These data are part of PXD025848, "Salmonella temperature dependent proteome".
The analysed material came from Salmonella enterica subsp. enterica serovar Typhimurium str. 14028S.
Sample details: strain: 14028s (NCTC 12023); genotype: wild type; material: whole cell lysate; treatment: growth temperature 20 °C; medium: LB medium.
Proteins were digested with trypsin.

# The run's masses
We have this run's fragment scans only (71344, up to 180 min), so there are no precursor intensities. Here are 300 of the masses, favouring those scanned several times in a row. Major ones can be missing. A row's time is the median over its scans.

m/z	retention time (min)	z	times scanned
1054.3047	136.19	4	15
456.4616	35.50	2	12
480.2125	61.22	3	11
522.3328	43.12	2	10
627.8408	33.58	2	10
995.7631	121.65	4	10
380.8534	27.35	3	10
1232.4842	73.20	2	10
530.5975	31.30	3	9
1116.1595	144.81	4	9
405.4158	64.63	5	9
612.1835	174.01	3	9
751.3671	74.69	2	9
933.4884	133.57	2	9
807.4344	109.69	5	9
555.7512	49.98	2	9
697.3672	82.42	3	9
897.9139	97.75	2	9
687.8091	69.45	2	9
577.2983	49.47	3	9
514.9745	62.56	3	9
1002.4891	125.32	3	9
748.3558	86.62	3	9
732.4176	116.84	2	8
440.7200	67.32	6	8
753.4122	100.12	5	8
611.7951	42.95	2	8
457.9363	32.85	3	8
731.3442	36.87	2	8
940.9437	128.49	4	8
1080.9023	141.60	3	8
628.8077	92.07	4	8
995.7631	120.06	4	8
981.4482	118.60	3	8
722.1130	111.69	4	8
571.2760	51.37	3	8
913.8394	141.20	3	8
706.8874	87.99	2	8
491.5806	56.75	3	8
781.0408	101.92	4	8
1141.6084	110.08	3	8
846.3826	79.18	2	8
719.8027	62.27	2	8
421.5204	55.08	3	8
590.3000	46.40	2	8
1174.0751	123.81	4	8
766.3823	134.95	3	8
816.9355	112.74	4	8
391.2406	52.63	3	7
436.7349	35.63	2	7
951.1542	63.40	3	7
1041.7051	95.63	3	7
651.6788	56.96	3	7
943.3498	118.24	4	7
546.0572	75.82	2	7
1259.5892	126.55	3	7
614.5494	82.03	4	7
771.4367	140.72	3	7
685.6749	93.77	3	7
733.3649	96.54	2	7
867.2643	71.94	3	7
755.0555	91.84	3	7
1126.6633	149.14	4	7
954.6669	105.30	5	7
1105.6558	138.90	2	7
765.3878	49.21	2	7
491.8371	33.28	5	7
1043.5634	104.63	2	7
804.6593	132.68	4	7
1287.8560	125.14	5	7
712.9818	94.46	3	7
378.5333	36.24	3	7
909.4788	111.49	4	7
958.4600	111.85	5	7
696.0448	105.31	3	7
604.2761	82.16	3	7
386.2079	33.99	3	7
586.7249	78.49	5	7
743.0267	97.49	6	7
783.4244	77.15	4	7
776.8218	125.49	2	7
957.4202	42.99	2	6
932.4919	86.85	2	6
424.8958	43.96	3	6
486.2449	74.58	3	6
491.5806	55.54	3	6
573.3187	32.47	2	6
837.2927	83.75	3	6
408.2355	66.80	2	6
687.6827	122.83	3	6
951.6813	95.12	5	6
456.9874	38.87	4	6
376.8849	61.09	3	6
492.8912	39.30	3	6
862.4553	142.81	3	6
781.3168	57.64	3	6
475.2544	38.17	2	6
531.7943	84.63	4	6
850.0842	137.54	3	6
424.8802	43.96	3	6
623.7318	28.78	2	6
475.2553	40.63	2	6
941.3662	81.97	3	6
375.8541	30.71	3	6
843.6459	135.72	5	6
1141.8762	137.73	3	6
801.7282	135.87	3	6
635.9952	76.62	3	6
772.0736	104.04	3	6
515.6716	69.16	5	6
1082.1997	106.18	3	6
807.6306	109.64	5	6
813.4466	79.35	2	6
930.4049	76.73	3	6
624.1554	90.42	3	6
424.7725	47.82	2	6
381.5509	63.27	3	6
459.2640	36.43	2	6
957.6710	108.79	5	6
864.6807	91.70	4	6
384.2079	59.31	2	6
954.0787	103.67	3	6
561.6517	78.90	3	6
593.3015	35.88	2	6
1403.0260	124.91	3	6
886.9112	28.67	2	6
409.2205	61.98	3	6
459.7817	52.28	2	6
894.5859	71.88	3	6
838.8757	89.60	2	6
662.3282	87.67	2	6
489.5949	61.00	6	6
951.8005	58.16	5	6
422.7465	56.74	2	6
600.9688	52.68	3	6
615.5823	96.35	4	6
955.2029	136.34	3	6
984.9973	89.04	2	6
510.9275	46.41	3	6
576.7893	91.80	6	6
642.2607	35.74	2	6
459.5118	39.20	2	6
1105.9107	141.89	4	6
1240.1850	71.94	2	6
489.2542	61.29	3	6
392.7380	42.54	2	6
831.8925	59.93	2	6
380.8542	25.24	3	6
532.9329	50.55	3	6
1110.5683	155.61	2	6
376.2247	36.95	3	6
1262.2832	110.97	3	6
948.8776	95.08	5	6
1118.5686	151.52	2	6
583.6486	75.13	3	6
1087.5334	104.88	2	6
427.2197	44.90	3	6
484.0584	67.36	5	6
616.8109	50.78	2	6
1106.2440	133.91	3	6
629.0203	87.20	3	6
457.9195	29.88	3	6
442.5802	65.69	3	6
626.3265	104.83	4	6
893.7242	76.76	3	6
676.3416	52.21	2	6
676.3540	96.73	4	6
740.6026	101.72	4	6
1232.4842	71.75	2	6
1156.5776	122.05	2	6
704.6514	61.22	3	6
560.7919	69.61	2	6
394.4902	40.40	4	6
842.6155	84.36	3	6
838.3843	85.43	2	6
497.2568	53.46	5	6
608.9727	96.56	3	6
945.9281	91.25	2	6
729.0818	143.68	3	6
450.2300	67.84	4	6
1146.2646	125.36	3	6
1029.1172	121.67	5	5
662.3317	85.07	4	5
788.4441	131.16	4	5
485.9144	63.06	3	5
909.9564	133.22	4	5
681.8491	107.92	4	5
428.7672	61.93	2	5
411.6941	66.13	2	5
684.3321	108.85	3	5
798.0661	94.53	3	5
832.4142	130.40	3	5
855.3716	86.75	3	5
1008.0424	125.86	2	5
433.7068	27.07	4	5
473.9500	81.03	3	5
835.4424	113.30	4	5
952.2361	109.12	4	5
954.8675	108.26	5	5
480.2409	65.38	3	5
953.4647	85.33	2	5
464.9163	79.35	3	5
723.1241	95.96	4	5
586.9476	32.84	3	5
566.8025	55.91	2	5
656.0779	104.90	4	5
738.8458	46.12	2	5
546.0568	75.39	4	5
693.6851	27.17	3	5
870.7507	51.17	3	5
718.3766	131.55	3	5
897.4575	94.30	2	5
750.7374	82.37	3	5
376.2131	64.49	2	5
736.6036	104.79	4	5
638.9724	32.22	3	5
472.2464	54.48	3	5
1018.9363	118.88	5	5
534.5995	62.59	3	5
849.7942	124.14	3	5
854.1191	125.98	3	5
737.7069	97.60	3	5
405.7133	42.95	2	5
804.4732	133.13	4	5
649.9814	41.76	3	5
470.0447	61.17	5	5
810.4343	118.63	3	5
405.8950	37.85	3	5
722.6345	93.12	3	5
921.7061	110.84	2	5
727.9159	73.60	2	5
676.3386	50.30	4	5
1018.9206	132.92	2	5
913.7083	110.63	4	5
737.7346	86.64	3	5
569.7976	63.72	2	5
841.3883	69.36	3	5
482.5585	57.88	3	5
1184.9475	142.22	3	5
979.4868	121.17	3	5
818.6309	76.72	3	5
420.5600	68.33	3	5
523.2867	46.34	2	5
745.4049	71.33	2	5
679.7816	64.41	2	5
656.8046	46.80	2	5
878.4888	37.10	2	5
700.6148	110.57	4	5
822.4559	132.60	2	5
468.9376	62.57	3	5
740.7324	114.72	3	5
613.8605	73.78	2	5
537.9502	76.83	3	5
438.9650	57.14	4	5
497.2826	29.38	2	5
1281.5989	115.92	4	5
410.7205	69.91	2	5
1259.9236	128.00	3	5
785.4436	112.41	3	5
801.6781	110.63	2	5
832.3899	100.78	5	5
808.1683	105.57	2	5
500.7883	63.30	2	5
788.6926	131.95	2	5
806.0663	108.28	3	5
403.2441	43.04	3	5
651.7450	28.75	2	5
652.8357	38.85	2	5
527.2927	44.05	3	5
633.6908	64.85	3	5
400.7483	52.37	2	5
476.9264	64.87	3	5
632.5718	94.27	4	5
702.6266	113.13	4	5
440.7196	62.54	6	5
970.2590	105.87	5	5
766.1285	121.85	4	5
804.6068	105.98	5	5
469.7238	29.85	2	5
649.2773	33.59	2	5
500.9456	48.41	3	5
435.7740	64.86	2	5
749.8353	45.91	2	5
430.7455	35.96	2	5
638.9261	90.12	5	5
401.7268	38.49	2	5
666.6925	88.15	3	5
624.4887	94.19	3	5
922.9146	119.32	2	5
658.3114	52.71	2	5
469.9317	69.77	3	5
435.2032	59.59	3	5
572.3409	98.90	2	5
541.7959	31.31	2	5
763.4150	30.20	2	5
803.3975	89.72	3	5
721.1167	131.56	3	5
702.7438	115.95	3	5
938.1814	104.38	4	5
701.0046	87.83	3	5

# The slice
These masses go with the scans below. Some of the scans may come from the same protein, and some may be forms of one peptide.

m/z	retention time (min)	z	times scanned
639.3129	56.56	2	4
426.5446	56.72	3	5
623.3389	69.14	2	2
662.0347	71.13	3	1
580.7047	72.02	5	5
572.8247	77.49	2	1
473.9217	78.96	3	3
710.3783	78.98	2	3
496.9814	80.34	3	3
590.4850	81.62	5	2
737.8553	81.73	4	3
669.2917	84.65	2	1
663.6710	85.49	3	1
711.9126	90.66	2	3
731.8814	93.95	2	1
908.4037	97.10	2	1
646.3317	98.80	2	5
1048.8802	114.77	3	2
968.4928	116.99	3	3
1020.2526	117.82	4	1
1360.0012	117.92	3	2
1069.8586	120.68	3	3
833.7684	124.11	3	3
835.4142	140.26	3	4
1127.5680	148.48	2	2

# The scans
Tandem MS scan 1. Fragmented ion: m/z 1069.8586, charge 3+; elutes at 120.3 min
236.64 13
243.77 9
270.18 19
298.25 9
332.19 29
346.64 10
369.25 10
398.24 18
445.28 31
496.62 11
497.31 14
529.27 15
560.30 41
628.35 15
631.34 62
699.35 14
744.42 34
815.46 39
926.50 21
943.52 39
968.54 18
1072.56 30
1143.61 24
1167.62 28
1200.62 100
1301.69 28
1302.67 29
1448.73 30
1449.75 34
Candidate peptides:
1) VAVVGAMSGPVAQYGDQEFTGAEQAIADINAK, 99%
Protein: Leu/Ile/Val/Thr-binding protein (livJ, P17215)
Fragment annotation: 270.18 [b3] | 332.19 [y3] | 369.25 [b4] | 445.28 [y4] | 497.31 [b6] | 560.30 [y5] | 628.35 [b7] | 631.34 [y6] | 744.42 [y7] | 815.46 [y8] | 926.50 [y9-NH3] | 943.52 [y9] | 968.54 [b11] | 1072.56 [y10] | 1143.61 [y11] | 1167.62 [b13] | 1200.62 [y12] | 1301.69 [y13] | 1448.73 [y14]

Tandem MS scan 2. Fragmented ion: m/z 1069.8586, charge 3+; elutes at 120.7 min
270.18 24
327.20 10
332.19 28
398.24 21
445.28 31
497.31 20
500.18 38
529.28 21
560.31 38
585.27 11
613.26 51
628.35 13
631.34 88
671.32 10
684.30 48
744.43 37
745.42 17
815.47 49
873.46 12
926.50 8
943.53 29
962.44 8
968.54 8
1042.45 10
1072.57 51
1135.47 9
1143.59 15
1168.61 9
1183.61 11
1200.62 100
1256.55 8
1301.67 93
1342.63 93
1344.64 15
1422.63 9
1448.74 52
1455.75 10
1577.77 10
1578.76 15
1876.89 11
The same precursor as scan 1 and at about the same time. Recurring here: that scan's y7, y8, y9, y10, y11, y12, y13 and y14.
Candidate peptides:
1) VAVVGAMSGPVAQYGDQEFTGAEQAIADINAK, 99%
Protein: Leu/Ile/Val/Thr-binding protein (livJ, P17215)
Fragment annotation: 270.18 [b3] | 327.20 [int. AVVG] | 332.19 [y3] | 445.28 [y4] | 497.31 [b6] | 560.31 [y5] | 628.35 [b7] | 631.34 [y6] | 744.43 [y7] | 815.47 [y8] | 926.50 [y9-NH3] | 943.53 [y9] | 968.54 [b11] | 1072.57 [y10] | 1143.59 [y11] | 1183.61 [y12-NH3] | 1200.62 [y12] | 1301.67 [y13] | 1448.74 [y14] | 1577.77 [y15]

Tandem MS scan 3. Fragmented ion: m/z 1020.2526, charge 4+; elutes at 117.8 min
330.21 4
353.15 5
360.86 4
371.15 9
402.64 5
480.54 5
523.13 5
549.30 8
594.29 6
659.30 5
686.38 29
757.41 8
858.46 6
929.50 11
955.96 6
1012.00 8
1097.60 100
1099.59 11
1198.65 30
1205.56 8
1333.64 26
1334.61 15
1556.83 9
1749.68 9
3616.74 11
Candidate peptides:
1) YVIGHLC[Carbamidomethyl]SSSTQPASDIYEDEGILMITPAATAPELTAR, 60%
Protein: Leu/Ile/Val/Thr-binding protein (livJ, P17215), if the peptide is right
Fragment annotation: 371.15 [int. PASD] | 549.30 [y11++] | 686.38 [y6] | 858.46 [y8] | 929.50 [y9] | 1097.60 [y11] | 1198.65 [y12] | 1205.56 [b11] | 1333.64 [b12]

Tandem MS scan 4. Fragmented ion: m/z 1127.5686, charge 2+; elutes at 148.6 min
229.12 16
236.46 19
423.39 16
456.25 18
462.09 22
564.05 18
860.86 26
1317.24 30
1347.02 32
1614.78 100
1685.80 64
Candidate peptides:
1) IDINIAPLFEYADVLMC[Carbamidomethyl]TR, 60%
Protein: 3-hydroxy-5-phosphonooxypentane-2,4-dione thiolase (lsrF, Q8ZKQ0), if the peptide is right
Fragment annotation: 229.12 [b2] | 456.25 [b4] | 1614.78 [y13] | 1685.80 [y14]

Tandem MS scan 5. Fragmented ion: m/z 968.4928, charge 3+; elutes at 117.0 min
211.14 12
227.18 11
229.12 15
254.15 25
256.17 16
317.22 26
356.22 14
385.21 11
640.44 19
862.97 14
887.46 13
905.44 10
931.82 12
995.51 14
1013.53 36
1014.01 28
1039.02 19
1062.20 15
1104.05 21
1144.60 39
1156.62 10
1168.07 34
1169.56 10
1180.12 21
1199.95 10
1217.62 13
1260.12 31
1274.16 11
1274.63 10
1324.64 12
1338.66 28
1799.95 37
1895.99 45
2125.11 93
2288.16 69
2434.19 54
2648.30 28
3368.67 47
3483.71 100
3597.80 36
Candidate peptides:
1) GVVEC[Carbamidomethyl]AYVEGDGQYARFFSQPLLLGK, 90%
Protein: Malate dehydrogenase (mdh, P25077)
Fragment annotation: 256.17 [b3] | 317.22 [y3] | 385.21 [b4] | 640.44 [y6] | 862.97 [y15++] | 1013.53 [y18++] | 1144.60 [y20++] | 1180.12 [y21++] | 1260.12 [y22++] | 1324.64 [y23++] | 2125.11 [y19] | 2288.16 [y20] | 2648.30 [y23]

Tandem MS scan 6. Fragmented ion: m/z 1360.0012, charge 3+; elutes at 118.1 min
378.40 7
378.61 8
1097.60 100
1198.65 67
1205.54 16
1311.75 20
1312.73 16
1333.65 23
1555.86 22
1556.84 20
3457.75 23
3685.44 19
Candidate peptides:
1) YVIGHLC[Carbamidomethyl]SSSTQPASDIYEDEGILMITPAATAPELTAR, 60%
Protein: Leu/Ile/Val/Thr-binding protein (livJ, P17215), if the peptide is right
Fragment annotation: 1097.60 [y11] | 1198.65 [y12] | 1205.54 [b22++] | 1311.75 [y13] | 1333.65 [b12] | 1555.86 [y15]

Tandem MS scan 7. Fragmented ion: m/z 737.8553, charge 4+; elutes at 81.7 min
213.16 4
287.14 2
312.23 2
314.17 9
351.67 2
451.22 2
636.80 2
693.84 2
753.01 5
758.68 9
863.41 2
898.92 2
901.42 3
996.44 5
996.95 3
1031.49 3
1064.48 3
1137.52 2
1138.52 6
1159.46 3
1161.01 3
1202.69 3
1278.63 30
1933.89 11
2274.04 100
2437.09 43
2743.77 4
Candidate peptides:
1) AEIVVYPDAGHAFNADYRPGYHEASAK, 90%
Protein: Putative carboxymethylenebutenolidase (ysgA, Q9L6M9)
Fragment annotation: 213.16 [int. IV] | 312.23 [int. IVV] | 314.17 [b3] | 758.68 [y21+++] | 863.41 [y15++] | 898.92 [y16++] | 1031.49 [y19++] | 1137.52 [y21++] | 1278.63 [y11] | 1933.89 [y17] | 2274.04 [y21] | 2437.09 [y22]

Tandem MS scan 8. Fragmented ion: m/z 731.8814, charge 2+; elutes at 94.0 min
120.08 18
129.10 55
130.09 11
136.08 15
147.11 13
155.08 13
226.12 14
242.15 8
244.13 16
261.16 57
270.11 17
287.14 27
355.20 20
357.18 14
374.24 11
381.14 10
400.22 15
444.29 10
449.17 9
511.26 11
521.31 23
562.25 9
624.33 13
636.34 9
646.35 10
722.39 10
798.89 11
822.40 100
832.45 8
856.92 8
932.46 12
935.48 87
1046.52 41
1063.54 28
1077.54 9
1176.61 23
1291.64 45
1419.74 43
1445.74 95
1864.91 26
Candidate peptides:
1) [Carbamyl]-KDIQLGEDFINK, 90%
Protein: Malate dehydrogenase (mdh, P25077)
Fragment annotation: 120.08 [imm(F)] | 129.10 [y1-H2O] | 130.09 [y1-NH3] | 147.11 [y1] | 242.15 [int. IQ] | 244.13 [y2-NH3] | 261.16 [y2] | 270.11 [b2-NH3] | 287.14 [b2] | 357.18 [int. DIQ] | 374.24 [y3] | 400.22 [b3] | 449.17 [int. GEDF] | 511.26 [b4-NH3] | 521.31 [y4] | 624.33 [b5-NH3] | 636.34 [y5] | 822.40 [y7] | 935.48 [y8] | 1046.52 [y9-NH3] | 1063.54 [y9] | 1176.61 [y10] | 1291.64 [y11]

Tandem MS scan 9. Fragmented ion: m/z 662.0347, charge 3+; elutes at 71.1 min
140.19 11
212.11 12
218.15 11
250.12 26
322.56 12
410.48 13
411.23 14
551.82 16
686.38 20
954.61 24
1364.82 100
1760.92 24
Candidate peptides:
1) NYDQVPANKPIVDAIKAK, 60%
Protein: Leu/Ile/Val/Thr-binding protein (livJ, P17215), if the peptide is right
Fragment annotation: 218.15 [y2] | 250.12 [a2] | 411.23 [int. PANK] | 954.61 [y9] | 1364.82 [y13]

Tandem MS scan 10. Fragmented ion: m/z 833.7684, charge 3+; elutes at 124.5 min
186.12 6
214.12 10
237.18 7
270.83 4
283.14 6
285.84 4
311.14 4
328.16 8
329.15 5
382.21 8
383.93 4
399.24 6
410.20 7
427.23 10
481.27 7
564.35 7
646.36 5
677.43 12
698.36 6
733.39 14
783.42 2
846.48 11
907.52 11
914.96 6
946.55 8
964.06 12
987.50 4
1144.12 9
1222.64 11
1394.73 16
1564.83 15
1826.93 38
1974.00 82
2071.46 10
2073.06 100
Candidate peptides:
1) GGVNVVFFDGITAGEKDFSTLVAR, 90%
Protein: Leu/Ile/Val/Thr-binding protein (livJ, P17215)
Fragment annotation: 186.12 [a3] | 214.12 [b3] | 311.14 [b4-NH3] | 328.16 [b4] | 399.24 [a5] | 410.20 [b5-NH3] | 427.23 [b5] | 987.50 [y18++] | 1222.64 [y11] | 1394.73 [y13] | 1564.83 [y15] | 1826.93 [y17] | 1974.00 [y18] | 2073.06 [y19]

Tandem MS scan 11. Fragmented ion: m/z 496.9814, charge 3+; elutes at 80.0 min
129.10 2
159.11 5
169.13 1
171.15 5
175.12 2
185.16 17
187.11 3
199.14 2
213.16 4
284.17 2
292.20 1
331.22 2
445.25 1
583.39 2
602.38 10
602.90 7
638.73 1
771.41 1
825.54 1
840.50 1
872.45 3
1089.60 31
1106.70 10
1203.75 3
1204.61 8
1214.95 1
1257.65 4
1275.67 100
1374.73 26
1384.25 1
Candidate peptides:
1) SVVPPAINKPVVLR, 90%
Protein: 3-hydroxy-5-phosphonooxypentane-2,4-dione thiolase (lsrF, Q8ZKQ0)
Fragment annotation: 159.11 [a2] | 175.12 [y1] | 187.11 [b2] | 292.20 [y5++] | 583.39 [y5] | 602.38 [y11++] | 825.54 [y7] | 1106.70 [y10] | 1203.75 [y11]

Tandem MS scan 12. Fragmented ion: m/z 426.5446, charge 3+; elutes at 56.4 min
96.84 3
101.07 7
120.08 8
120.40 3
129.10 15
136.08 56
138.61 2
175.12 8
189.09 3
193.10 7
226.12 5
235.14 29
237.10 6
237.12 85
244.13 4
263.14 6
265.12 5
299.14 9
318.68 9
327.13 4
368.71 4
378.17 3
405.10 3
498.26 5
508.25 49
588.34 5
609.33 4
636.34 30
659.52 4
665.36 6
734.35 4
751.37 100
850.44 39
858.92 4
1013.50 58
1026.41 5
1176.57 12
Candidate peptides:
1) TYYVDKGFER, 99%
Protein: 3-hydroxy-5-phosphonooxypentane-2,4-dione thiolase (lsrF, Q8ZKQ0)
Fragment annotation: 120.08 [imm(F)] | 136.08 [imm(Y)] | 175.12 [y1] | 226.12 [y3++] | 235.14 [int. YV-CO] | 237.12 [a2] | 244.13 [int. DK] | 263.14 [int. YV] | 265.12 [b2] | 299.14 [int. YY-CO] | 318.68 [y5++] | 327.13 [int. YY] | 378.17 [int. YVD] | 498.26 [y8-H2O++] | 508.25 [y4] | 636.34 [y5] | 734.35 [y6-NH3] | 751.37 [y6] | 850.44 [y7] | 1013.50 [y8] | 1176.57 [y9]

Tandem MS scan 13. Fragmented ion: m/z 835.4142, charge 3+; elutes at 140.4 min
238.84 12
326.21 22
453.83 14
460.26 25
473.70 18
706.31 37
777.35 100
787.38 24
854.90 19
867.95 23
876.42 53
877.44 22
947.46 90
Candidate peptides:
1) ASGANSILTELSNEAVAVAMDDAVR, 60%
Protein: 3-hydroxy-5-phosphonooxypentane-2,4-dione thiolase (lsrF, Q8ZKQ0), if the peptide is right
Fragment annotation: 460.26 [y4] | 706.31 [y6] | 777.35 [y7] | 876.42 [y8] | 947.46 [y9]

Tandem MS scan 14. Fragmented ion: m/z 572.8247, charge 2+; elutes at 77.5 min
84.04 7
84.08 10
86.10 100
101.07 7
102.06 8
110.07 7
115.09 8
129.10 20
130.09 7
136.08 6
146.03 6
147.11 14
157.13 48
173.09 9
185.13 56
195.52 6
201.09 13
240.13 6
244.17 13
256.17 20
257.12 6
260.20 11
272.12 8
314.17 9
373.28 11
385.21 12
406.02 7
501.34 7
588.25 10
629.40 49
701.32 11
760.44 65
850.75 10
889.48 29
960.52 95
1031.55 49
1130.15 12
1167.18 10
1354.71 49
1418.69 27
Candidate peptides:
1) IAAEMGAQIIK, 99%
Protein: 3-hydroxy-5-phosphonooxypentane-2,4-dione thiolase (lsrF, Q8ZKQ0)
Fragment annotation: 84.04 [imm(E-H2O)] | 84.08 [imm(K-NH3)] | 86.10 [imm(L/I)] | 101.07 [imm(Q)] | 102.06 [imm(E)] | 129.10 [y1-H2O] | 130.09 [y1-NH3] | 147.11 [y1] | 157.13 [a2] | 173.09 [int. AE-CO] | 185.13 [b2] | 201.09 [int. AE] | 256.17 [b3] | 260.20 [y2] | 272.12 [int. AAE] | 373.28 [y3] | 385.21 [b4] | 501.34 [y4] | 629.40 [y6] | 760.44 [y7] | 889.48 [y8] | 960.52 [y9] | 1031.55 [y10]

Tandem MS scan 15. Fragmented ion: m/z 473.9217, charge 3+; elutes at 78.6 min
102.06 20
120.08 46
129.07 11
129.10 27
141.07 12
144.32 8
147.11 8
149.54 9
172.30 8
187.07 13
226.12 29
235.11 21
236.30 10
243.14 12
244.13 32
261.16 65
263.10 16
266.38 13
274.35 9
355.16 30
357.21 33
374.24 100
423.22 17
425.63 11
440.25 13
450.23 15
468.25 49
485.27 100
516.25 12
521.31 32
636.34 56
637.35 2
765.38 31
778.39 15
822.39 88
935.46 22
Relative to scan 8, the neutral mass is about 43.00 Da lighter. The peaks in common include that scan's y1, y2, y3, y4, y5 and y7. Moved by the same mass: scan 8's b2 to 244.13, b3 to 357.21.
Candidate peptides:
1) KDIQLGEDFINK, 99%
Protein: Malate dehydrogenase (mdh, P25077)
Fragment annotation: 102.06 [imm(E)] | 120.08 [imm(F)] | 129.10 [y1-H2O] | 147.11 [y1] | 187.07 [int. GE] | 226.12 [b2-H2O] | 235.11 [int. DF-CO] | 243.14 [b4++] | 244.13 [b2] | 261.16 [y2] | 263.10 [int. DF] | 357.21 [b3] | 374.24 [y3] | 450.23 [b8++] | 468.25 [y8++] | 485.27 [b4] | 521.31 [y4] | 636.34 [y5] | 765.38 [y6] | 822.39 [y7]

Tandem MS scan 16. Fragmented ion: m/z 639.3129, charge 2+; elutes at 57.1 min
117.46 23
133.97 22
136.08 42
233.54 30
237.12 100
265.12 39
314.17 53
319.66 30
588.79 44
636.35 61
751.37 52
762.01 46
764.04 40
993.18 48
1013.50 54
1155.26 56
The same neutral mass as scan 12, at another charge. Shared peaks include scan 12's b2, y5, y6 and y8.
Candidate peptides:
1) TYYVDKGFER, 90%
Protein: 3-hydroxy-5-phosphonooxypentane-2,4-dione thiolase (lsrF, Q8ZKQ0)
Fragment annotation: 136.08 [imm(Y)] | 237.12 [a2] | 265.12 [b2] | 588.79 [y9++] | 636.35 [y5] | 751.37 [y6] | 1013.50 [y8]

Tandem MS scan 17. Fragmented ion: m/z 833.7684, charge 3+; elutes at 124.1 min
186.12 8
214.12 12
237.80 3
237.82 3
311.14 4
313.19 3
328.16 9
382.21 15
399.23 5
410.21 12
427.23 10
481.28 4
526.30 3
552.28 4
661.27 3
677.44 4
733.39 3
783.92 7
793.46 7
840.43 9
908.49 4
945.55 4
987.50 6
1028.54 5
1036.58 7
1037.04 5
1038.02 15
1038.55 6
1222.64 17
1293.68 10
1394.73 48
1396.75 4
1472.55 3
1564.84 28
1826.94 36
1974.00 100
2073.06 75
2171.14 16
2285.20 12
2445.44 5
The same precursor as scan 10 and at about the same time. The peaks in common include scan 10's b5, y11, y13, y15, y17, y18, y18++ and y19.
Candidate peptides:
1) GGVNVVFFDGITAGEKDFSTLVAR, 99%
Protein: Leu/Ile/Val/Thr-binding protein (livJ, P17215)
Fragment annotation: 186.12 [a3] | 214.12 [b3] | 311.14 [b4-NH3] | 313.19 [int. VNV] | 328.16 [b4] | 399.23 [a5] | 410.21 [b5-NH3] | 427.23 [b5] | 526.30 [b6] | 793.46 [y7] | 840.43 [y16++] | 908.49 [y8] | 987.50 [y18++] | 1028.54 [y19-NH3++] | 1036.58 [y9] | 1037.04 [y19++] | 1222.64 [y11] | 1293.68 [y12] | 1394.73 [y13] | 1564.84 [y15] | 1826.94 [y17] | 1974.00 [y18] | 2073.06 [y19]

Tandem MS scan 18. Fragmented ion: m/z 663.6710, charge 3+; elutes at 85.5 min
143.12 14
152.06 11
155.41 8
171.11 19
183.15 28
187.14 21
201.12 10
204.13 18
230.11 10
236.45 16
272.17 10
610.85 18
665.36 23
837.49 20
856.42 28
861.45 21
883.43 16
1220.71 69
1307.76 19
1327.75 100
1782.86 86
Candidate peptides: no reliable match

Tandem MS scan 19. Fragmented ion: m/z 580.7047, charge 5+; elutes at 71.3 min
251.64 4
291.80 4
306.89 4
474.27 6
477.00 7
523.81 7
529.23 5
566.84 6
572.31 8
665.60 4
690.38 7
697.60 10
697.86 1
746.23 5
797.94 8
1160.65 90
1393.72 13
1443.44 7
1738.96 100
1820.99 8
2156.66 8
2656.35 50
Candidate peptides: no reliable match

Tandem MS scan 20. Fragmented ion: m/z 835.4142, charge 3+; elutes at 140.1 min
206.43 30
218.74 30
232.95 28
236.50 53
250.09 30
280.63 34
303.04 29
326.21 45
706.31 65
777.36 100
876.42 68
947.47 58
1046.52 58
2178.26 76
Candidate peptides:
1) ASGANSILTELSNEAVAVAMDDAVR, 60%
Protein: 3-hydroxy-5-phosphonooxypentane-2,4-dione thiolase (lsrF, Q8ZKQ0), if the peptide is right
Fragment annotation: 706.31 [y6] | 777.36 [y7] | 876.42 [y8] | 947.47 [y9] | 1046.52 [y10]

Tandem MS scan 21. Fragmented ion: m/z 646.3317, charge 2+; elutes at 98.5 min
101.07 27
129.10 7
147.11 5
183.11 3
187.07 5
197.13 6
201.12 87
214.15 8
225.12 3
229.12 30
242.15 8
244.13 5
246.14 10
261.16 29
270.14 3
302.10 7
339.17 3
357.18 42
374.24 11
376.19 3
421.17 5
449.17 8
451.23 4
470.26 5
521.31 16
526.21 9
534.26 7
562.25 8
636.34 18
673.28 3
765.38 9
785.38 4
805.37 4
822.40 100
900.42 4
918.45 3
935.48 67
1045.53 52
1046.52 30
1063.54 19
Relative to scan 15, the neutral mass is about 128.09 Da lighter. Shared peaks include that scan's y1, y2, y3, y4, y5, y6 and y7. Shifted by that mass: that scan's b3 to 229.12 (b2 here), b4 to 357.18 (b3 here).
Candidate peptides:
1) DIQLGEDFINK, 99%
Protein: Malate dehydrogenase (mdh, P25077)
Fragment annotation: 101.07 [imm(Q)] | 129.10 [y1-H2O] | 147.11 [y1] | 187.07 [int. GE] | 201.12 [a2] | 214.15 [int. IQ-CO] | 229.12 [b2] | 242.15 [int. IQ] | 244.13 [y2-NH3] | 261.16 [y2] | 302.10 [int. GED] | 339.17 [b3-H2O] | 357.18 [b3] | 374.24 [y3] | 376.19 [int. DFI] | 449.17 [int. GEDF] | 470.26 [b4] | 521.31 [y4] | 636.34 [y5] | 765.38 [y6] | 805.37 [y7-NH3] | 822.40 [y7] | 918.45 [y8-NH3] | 935.48 [y8] | 1045.53 [y9-H2O] | 1046.52 [y9-NH3] | 1063.54 [y9]

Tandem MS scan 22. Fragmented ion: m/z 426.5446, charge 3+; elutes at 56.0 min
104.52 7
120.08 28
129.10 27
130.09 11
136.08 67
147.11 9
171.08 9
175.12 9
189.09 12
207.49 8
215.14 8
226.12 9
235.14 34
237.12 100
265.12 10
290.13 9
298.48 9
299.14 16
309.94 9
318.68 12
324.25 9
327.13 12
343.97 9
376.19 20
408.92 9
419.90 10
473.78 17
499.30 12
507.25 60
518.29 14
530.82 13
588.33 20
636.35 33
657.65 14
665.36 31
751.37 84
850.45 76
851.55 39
Same precursor as scan 12 and at about the same time. Recurring here: scan 12's b2, y1, y3++, y5, y5++, y6 and y7.
Candidate peptides:
1) TYYVDKGFER, 99%
Protein: 3-hydroxy-5-phosphonooxypentane-2,4-dione thiolase (lsrF, Q8ZKQ0)
Fragment annotation: 120.08 [imm(F)] | 136.08 [imm(Y)] | 175.12 [y1] | 226.12 [y3++] | 237.12 [a2] | 265.12 [b2] | 318.68 [y5++] | 376.19 [y6++] | 507.25 [y8++] | 636.35 [y5] | 751.37 [y6] | 850.45 [y7]

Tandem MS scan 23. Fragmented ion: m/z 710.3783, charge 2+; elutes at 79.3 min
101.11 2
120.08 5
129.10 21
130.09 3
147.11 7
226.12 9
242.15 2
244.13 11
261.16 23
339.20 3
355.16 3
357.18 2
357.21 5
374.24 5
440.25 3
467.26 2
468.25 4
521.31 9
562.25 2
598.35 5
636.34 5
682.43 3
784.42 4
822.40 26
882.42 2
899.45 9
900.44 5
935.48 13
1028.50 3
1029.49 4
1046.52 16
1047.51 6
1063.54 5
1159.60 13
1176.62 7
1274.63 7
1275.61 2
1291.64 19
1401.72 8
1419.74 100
Same neutral mass as scan 15, at another charge. Recurring here: scan 15's b3, y1, y2, y3, y4, y5, y7 and y8++.
Candidate peptides:
1) KDIQLGEDFINK, 99%
Protein: Malate dehydrogenase (mdh, P25077)
Fragment annotation: 101.11 [a1] | 120.08 [imm(F)] | 129.10 [y1-H2O] | 130.09 [y1-NH3] | 147.11 [y1] | 226.12 [b2-H2O] | 242.15 [int. IQ] | 244.13 [b2] | 261.16 [y2] | 339.20 [b3-H2O] | 357.18 [int. DIQ] | 357.21 [b3] | 374.24 [y3] | 467.26 [b4-H2O] | 468.25 [y8++] | 521.31 [y4] | 598.35 [b5] | 636.34 [y5] | 784.42 [b7] | 822.40 [y7] | 882.42 [b8-NH3] | 899.45 [b8] | 935.48 [y8] | 1028.50 [b9-H2O] | 1029.49 [b9-NH3] | 1046.52 [b9] | 1063.54 [y9] | 1159.60 [b10] | 1176.62 [y10] | 1274.63 [y11-NH3] | 1291.64 [y11] | 1419.74 [prec]

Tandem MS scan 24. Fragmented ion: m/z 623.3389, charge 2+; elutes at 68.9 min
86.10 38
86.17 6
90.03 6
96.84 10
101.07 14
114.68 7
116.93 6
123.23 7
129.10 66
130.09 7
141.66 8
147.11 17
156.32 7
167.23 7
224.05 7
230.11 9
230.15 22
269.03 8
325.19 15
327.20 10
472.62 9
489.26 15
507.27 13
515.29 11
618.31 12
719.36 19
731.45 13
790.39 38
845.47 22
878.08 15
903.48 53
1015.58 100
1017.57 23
Candidate peptides:
1) ITQLATELNDK, 99%
Protein: Alpha-helical coiled coil protein (tlpA, A0A0F6AW60)
Fragment annotation: 86.10 [imm(L/I)] | 101.07 [imm(Q)] | 129.10 [y1-H2O] | 130.09 [y1-NH3] | 147.11 [y1] | 325.19 [b3-H2O] | 489.26 [y4] | 507.27 [y9-H2O++] | 618.31 [y5] | 719.36 [y6] | 790.39 [y7] | 903.48 [y8]

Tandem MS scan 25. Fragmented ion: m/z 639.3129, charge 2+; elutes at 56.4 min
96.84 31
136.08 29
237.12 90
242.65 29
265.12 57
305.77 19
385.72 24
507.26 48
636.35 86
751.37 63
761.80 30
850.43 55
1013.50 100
Same precursor as scan 16. Shared peaks include scan 16's b2, y5, y6 and y8.
Candidate peptides:
1) TYYVDKGFER, 90%
Protein: 3-hydroxy-5-phosphonooxypentane-2,4-dione thiolase (lsrF, Q8ZKQ0)
Fragment annotation: 136.08 [imm(Y)] | 237.12 [a2] | 265.12 [b2] | 507.26 [y8++] | 636.35 [y5] | 751.37 [y6] | 850.43 [y7] | 1013.50 [y8]

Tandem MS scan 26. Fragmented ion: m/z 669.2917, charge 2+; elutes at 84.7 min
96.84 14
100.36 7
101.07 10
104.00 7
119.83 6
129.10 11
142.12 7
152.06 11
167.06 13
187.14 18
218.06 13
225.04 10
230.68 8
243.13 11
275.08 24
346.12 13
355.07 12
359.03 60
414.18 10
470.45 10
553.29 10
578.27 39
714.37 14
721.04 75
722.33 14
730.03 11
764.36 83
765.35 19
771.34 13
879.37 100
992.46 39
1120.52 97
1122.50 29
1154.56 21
Candidate peptides:
1) GC[Carbamidomethyl]GALDWGMQSR, 99%
Protein: 3-hydroxy-5-phosphonooxypentane-2,4-dione thiolase (lsrF, Q8ZKQ0)
Fragment annotation: 101.07 [imm(Q)] | 218.06 [b2] | 275.08 [b3] | 346.12 [b4] | 578.27 [y5] | 764.36 [y6] | 879.37 [y7] | 992.46 [y8] | 1120.52 [y10]

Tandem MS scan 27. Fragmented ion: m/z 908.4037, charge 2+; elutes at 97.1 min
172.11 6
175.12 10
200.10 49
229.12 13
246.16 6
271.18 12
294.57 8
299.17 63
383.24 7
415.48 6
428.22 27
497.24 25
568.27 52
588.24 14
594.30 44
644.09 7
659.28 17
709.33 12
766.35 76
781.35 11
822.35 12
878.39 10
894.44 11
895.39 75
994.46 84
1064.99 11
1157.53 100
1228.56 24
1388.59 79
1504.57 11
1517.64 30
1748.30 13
Candidate peptides:
1) [Carbamyl]-GVVEC[Carbamidomethyl]AYVEGDGQYAR, 90%
Protein: Malate dehydrogenase (mdh, P25077)
Fragment annotation: 172.11 [a2] | 175.12 [y1] | 200.10 [b2] | 229.12 [int. VE] | 246.16 [y2] | 271.18 [a3] | 299.17 [b3] | 428.22 [b4] | 588.24 [b5] | 594.30 [y5] | 659.28 [b6] | 709.33 [y6] | 766.35 [y7] | 822.35 [b7] | 895.39 [y8] | 994.46 [y9] | 1157.53 [y10] | 1228.56 [y11] | 1388.59 [y12] | 1517.64 [y13]

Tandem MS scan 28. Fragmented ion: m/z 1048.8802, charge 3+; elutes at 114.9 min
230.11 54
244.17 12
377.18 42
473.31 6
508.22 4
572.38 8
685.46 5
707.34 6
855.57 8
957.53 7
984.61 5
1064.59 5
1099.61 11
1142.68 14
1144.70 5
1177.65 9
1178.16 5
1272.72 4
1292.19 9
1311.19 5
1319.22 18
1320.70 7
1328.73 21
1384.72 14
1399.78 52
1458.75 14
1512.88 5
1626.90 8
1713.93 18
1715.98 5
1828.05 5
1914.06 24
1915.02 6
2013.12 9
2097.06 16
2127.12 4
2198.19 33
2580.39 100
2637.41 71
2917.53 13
Candidate peptides:
1) TQFMGPEGVANVSLSNIAGESAEGLLVTKPK, 99%
Protein: Leu/Ile/Val/Thr-binding protein (livJ, P17215)
Fragment annotation: 230.11 [b2] | 244.17 [y2] | 377.18 [b3] | 473.31 [y4] | 508.22 [b4] | 572.38 [y5] | 685.46 [y6] | 855.57 [y8] | 957.53 [y19++] | 984.61 [y9] | 1099.61 [y22++] | 1142.68 [y11] | 1177.65 [y24++] | 1319.22 [y27++] | 1328.73 [y13] | 1384.72 [y28++] | 1399.78 [y14] | 1512.88 [y15] | 1626.90 [y16] | 1713.93 [y17] | 1914.06 [y19] | 2013.12 [y20] | 2198.19 [y22] | 2580.39 [y26] | 2637.41 [y27]

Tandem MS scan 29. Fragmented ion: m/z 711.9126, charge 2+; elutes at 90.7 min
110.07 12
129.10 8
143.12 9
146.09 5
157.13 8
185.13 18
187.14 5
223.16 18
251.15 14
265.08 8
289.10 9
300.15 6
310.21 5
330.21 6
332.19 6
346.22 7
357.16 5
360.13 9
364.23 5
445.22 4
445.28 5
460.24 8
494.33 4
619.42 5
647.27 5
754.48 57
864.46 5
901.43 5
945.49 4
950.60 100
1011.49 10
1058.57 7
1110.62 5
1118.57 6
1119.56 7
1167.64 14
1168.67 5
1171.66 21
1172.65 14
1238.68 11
Candidate peptides:
1) IAAGC[Carbamidomethyl]PVPIVIAGGK, 99%
Protein: 3-hydroxy-5-phosphonooxypentane-2,4-dione thiolase (lsrF, Q8ZKQ0)
Fragment annotation: 129.10 [y1-H2O] | 157.13 [a2] | 185.13 [b2] | 289.10 [int. AGC[Carbamidomethyl]] | 310.21 [int. VPI] | 332.19 [y4] | 357.16 [int. C[Carbamidomethyl]PV] | 360.13 [int. AAGC[Carbamidomethyl]] | 445.28 [y5] | 494.33 [int. PIVIA] | 619.42 [int. PVPIVI] | 754.48 [y8] | 950.60 [y10] | 1110.62 [y11] | 1167.64 [y12] | 1238.68 [y13]

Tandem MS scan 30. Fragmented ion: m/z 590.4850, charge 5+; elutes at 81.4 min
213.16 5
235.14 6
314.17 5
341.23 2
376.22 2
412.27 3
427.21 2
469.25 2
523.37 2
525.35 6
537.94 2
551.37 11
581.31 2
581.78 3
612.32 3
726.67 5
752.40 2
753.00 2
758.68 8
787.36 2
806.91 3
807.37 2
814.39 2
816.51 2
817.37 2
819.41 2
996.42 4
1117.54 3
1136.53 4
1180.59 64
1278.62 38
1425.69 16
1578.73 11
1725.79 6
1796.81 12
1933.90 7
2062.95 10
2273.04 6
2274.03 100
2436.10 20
The same neutral mass as scan 7, in a different charge state and at about the same time. Shared peaks include that scan's b3, y11, y17, y21 and y21+++.
Candidate peptides:
1) AEIVVYPDAGHAFNADYRPGYHEASAK, 90%
Protein: Putative carboxymethylenebutenolidase (ysgA, Q9L6M9)
Fragment annotation: 213.16 [int. IV] | 314.17 [b3] | 376.22 [y4] | 758.68 [y21+++] | 1278.62 [y11] | 1578.73 [y14] | 1725.79 [y15] | 1933.90 [y17] | 2274.03 [y21]

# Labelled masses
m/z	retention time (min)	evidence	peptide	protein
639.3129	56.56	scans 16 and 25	TYYVDKGFER	lsrF
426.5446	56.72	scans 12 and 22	TYYVDKGFER	lsrF
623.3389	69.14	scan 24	ITQLATELNDK	tlpA
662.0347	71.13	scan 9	NYDQVPANKPIVDAIKAK (uncertain)	livJ, if the peptide is right
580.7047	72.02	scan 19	unknown	-
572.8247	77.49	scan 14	IAAEMGAQIIK	lsrF
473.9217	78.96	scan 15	KDIQLGEDFINK	mdh
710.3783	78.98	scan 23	KDIQLGEDFINK	mdh
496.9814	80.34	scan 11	SVVPPAINKPVVLR	lsrF
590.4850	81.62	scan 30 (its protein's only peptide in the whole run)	AEIVVYPDAGHAFNADYRPGYHEASAK	ysgA (rests on one peptide)
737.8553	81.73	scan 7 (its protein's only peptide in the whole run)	AEIVVYPDAGHAFNADYRPGYHEASAK	ysgA (rests on one peptide)
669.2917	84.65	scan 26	GC[Carbamidomethyl]GALDWGMQSR	lsrF
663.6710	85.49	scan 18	unknown	-
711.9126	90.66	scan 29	IAAGC[Carbamidomethyl]PVPIVIAGGK	lsrF
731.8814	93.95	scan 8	[Carbamyl]-KDIQLGEDFINK	mdh
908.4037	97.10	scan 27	[Carbamyl]-GVVEC[Carbamidomethyl]AYVEGDGQYAR	mdh
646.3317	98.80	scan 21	DIQLGEDFINK	mdh
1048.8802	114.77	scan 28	TQFMGPEGVANVSLSNIAGESAEGLLVTKPK	livJ
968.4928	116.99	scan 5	GVVEC[Carbamidomethyl]AYVEGDGQYARFFSQPLLLGK	mdh
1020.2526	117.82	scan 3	YVIGHLC[Carbamidomethyl]SSSTQPASDIYEDEGILMITPAATAPELTAR (uncertain)	livJ, if the peptide is right
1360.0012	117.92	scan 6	YVIGHLC[Carbamidomethyl]SSSTQPASDIYEDEGILMITPAATAPELTAR (uncertain)	livJ, if the peptide is right
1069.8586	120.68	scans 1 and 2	VAVVGAMSGPVAQYGDQEFTGAEQAIADINAK	livJ
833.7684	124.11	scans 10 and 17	GGVNVVFFDGITAGEKDFSTLVAR	livJ
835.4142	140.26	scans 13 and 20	ASGANSILTELSNEAVAVAMDDAVR (uncertain)	lsrF, if the peptide is right
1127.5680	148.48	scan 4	IDINIAPLFEYADVLMC[Carbamidomethyl]TR (uncertain)	lsrF, if the peptide is right

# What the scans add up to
- Scans 1, 2, 10, 17 and 28: 3 peptides of Leu/Ile/Val/Thr-binding protein (livJ, P17215). These scans cover residues 26-57, 186-209 and 241-271 of its 365 residues. Scans 3, 6 and 9 may belong here too.
- Scans 5, 8, 15, 21, 23 and 27: 4 peptides of Malate dehydrogenase (mdh, P25077). These scans cover residues 247-272 and 301-312 of its 312 residues.
- Scans 11, 12, 14, 16, 22, 25, 26 and 29: 5 peptides of 3-hydroxy-5-phosphonooxypentane-2,4-dione thiolase (lsrF, Q8ZKQ0). These scans cover residues 28-39, 94-107 and 193-228 of its 291 residues. Scans 4, 13 and 20 may belong here too.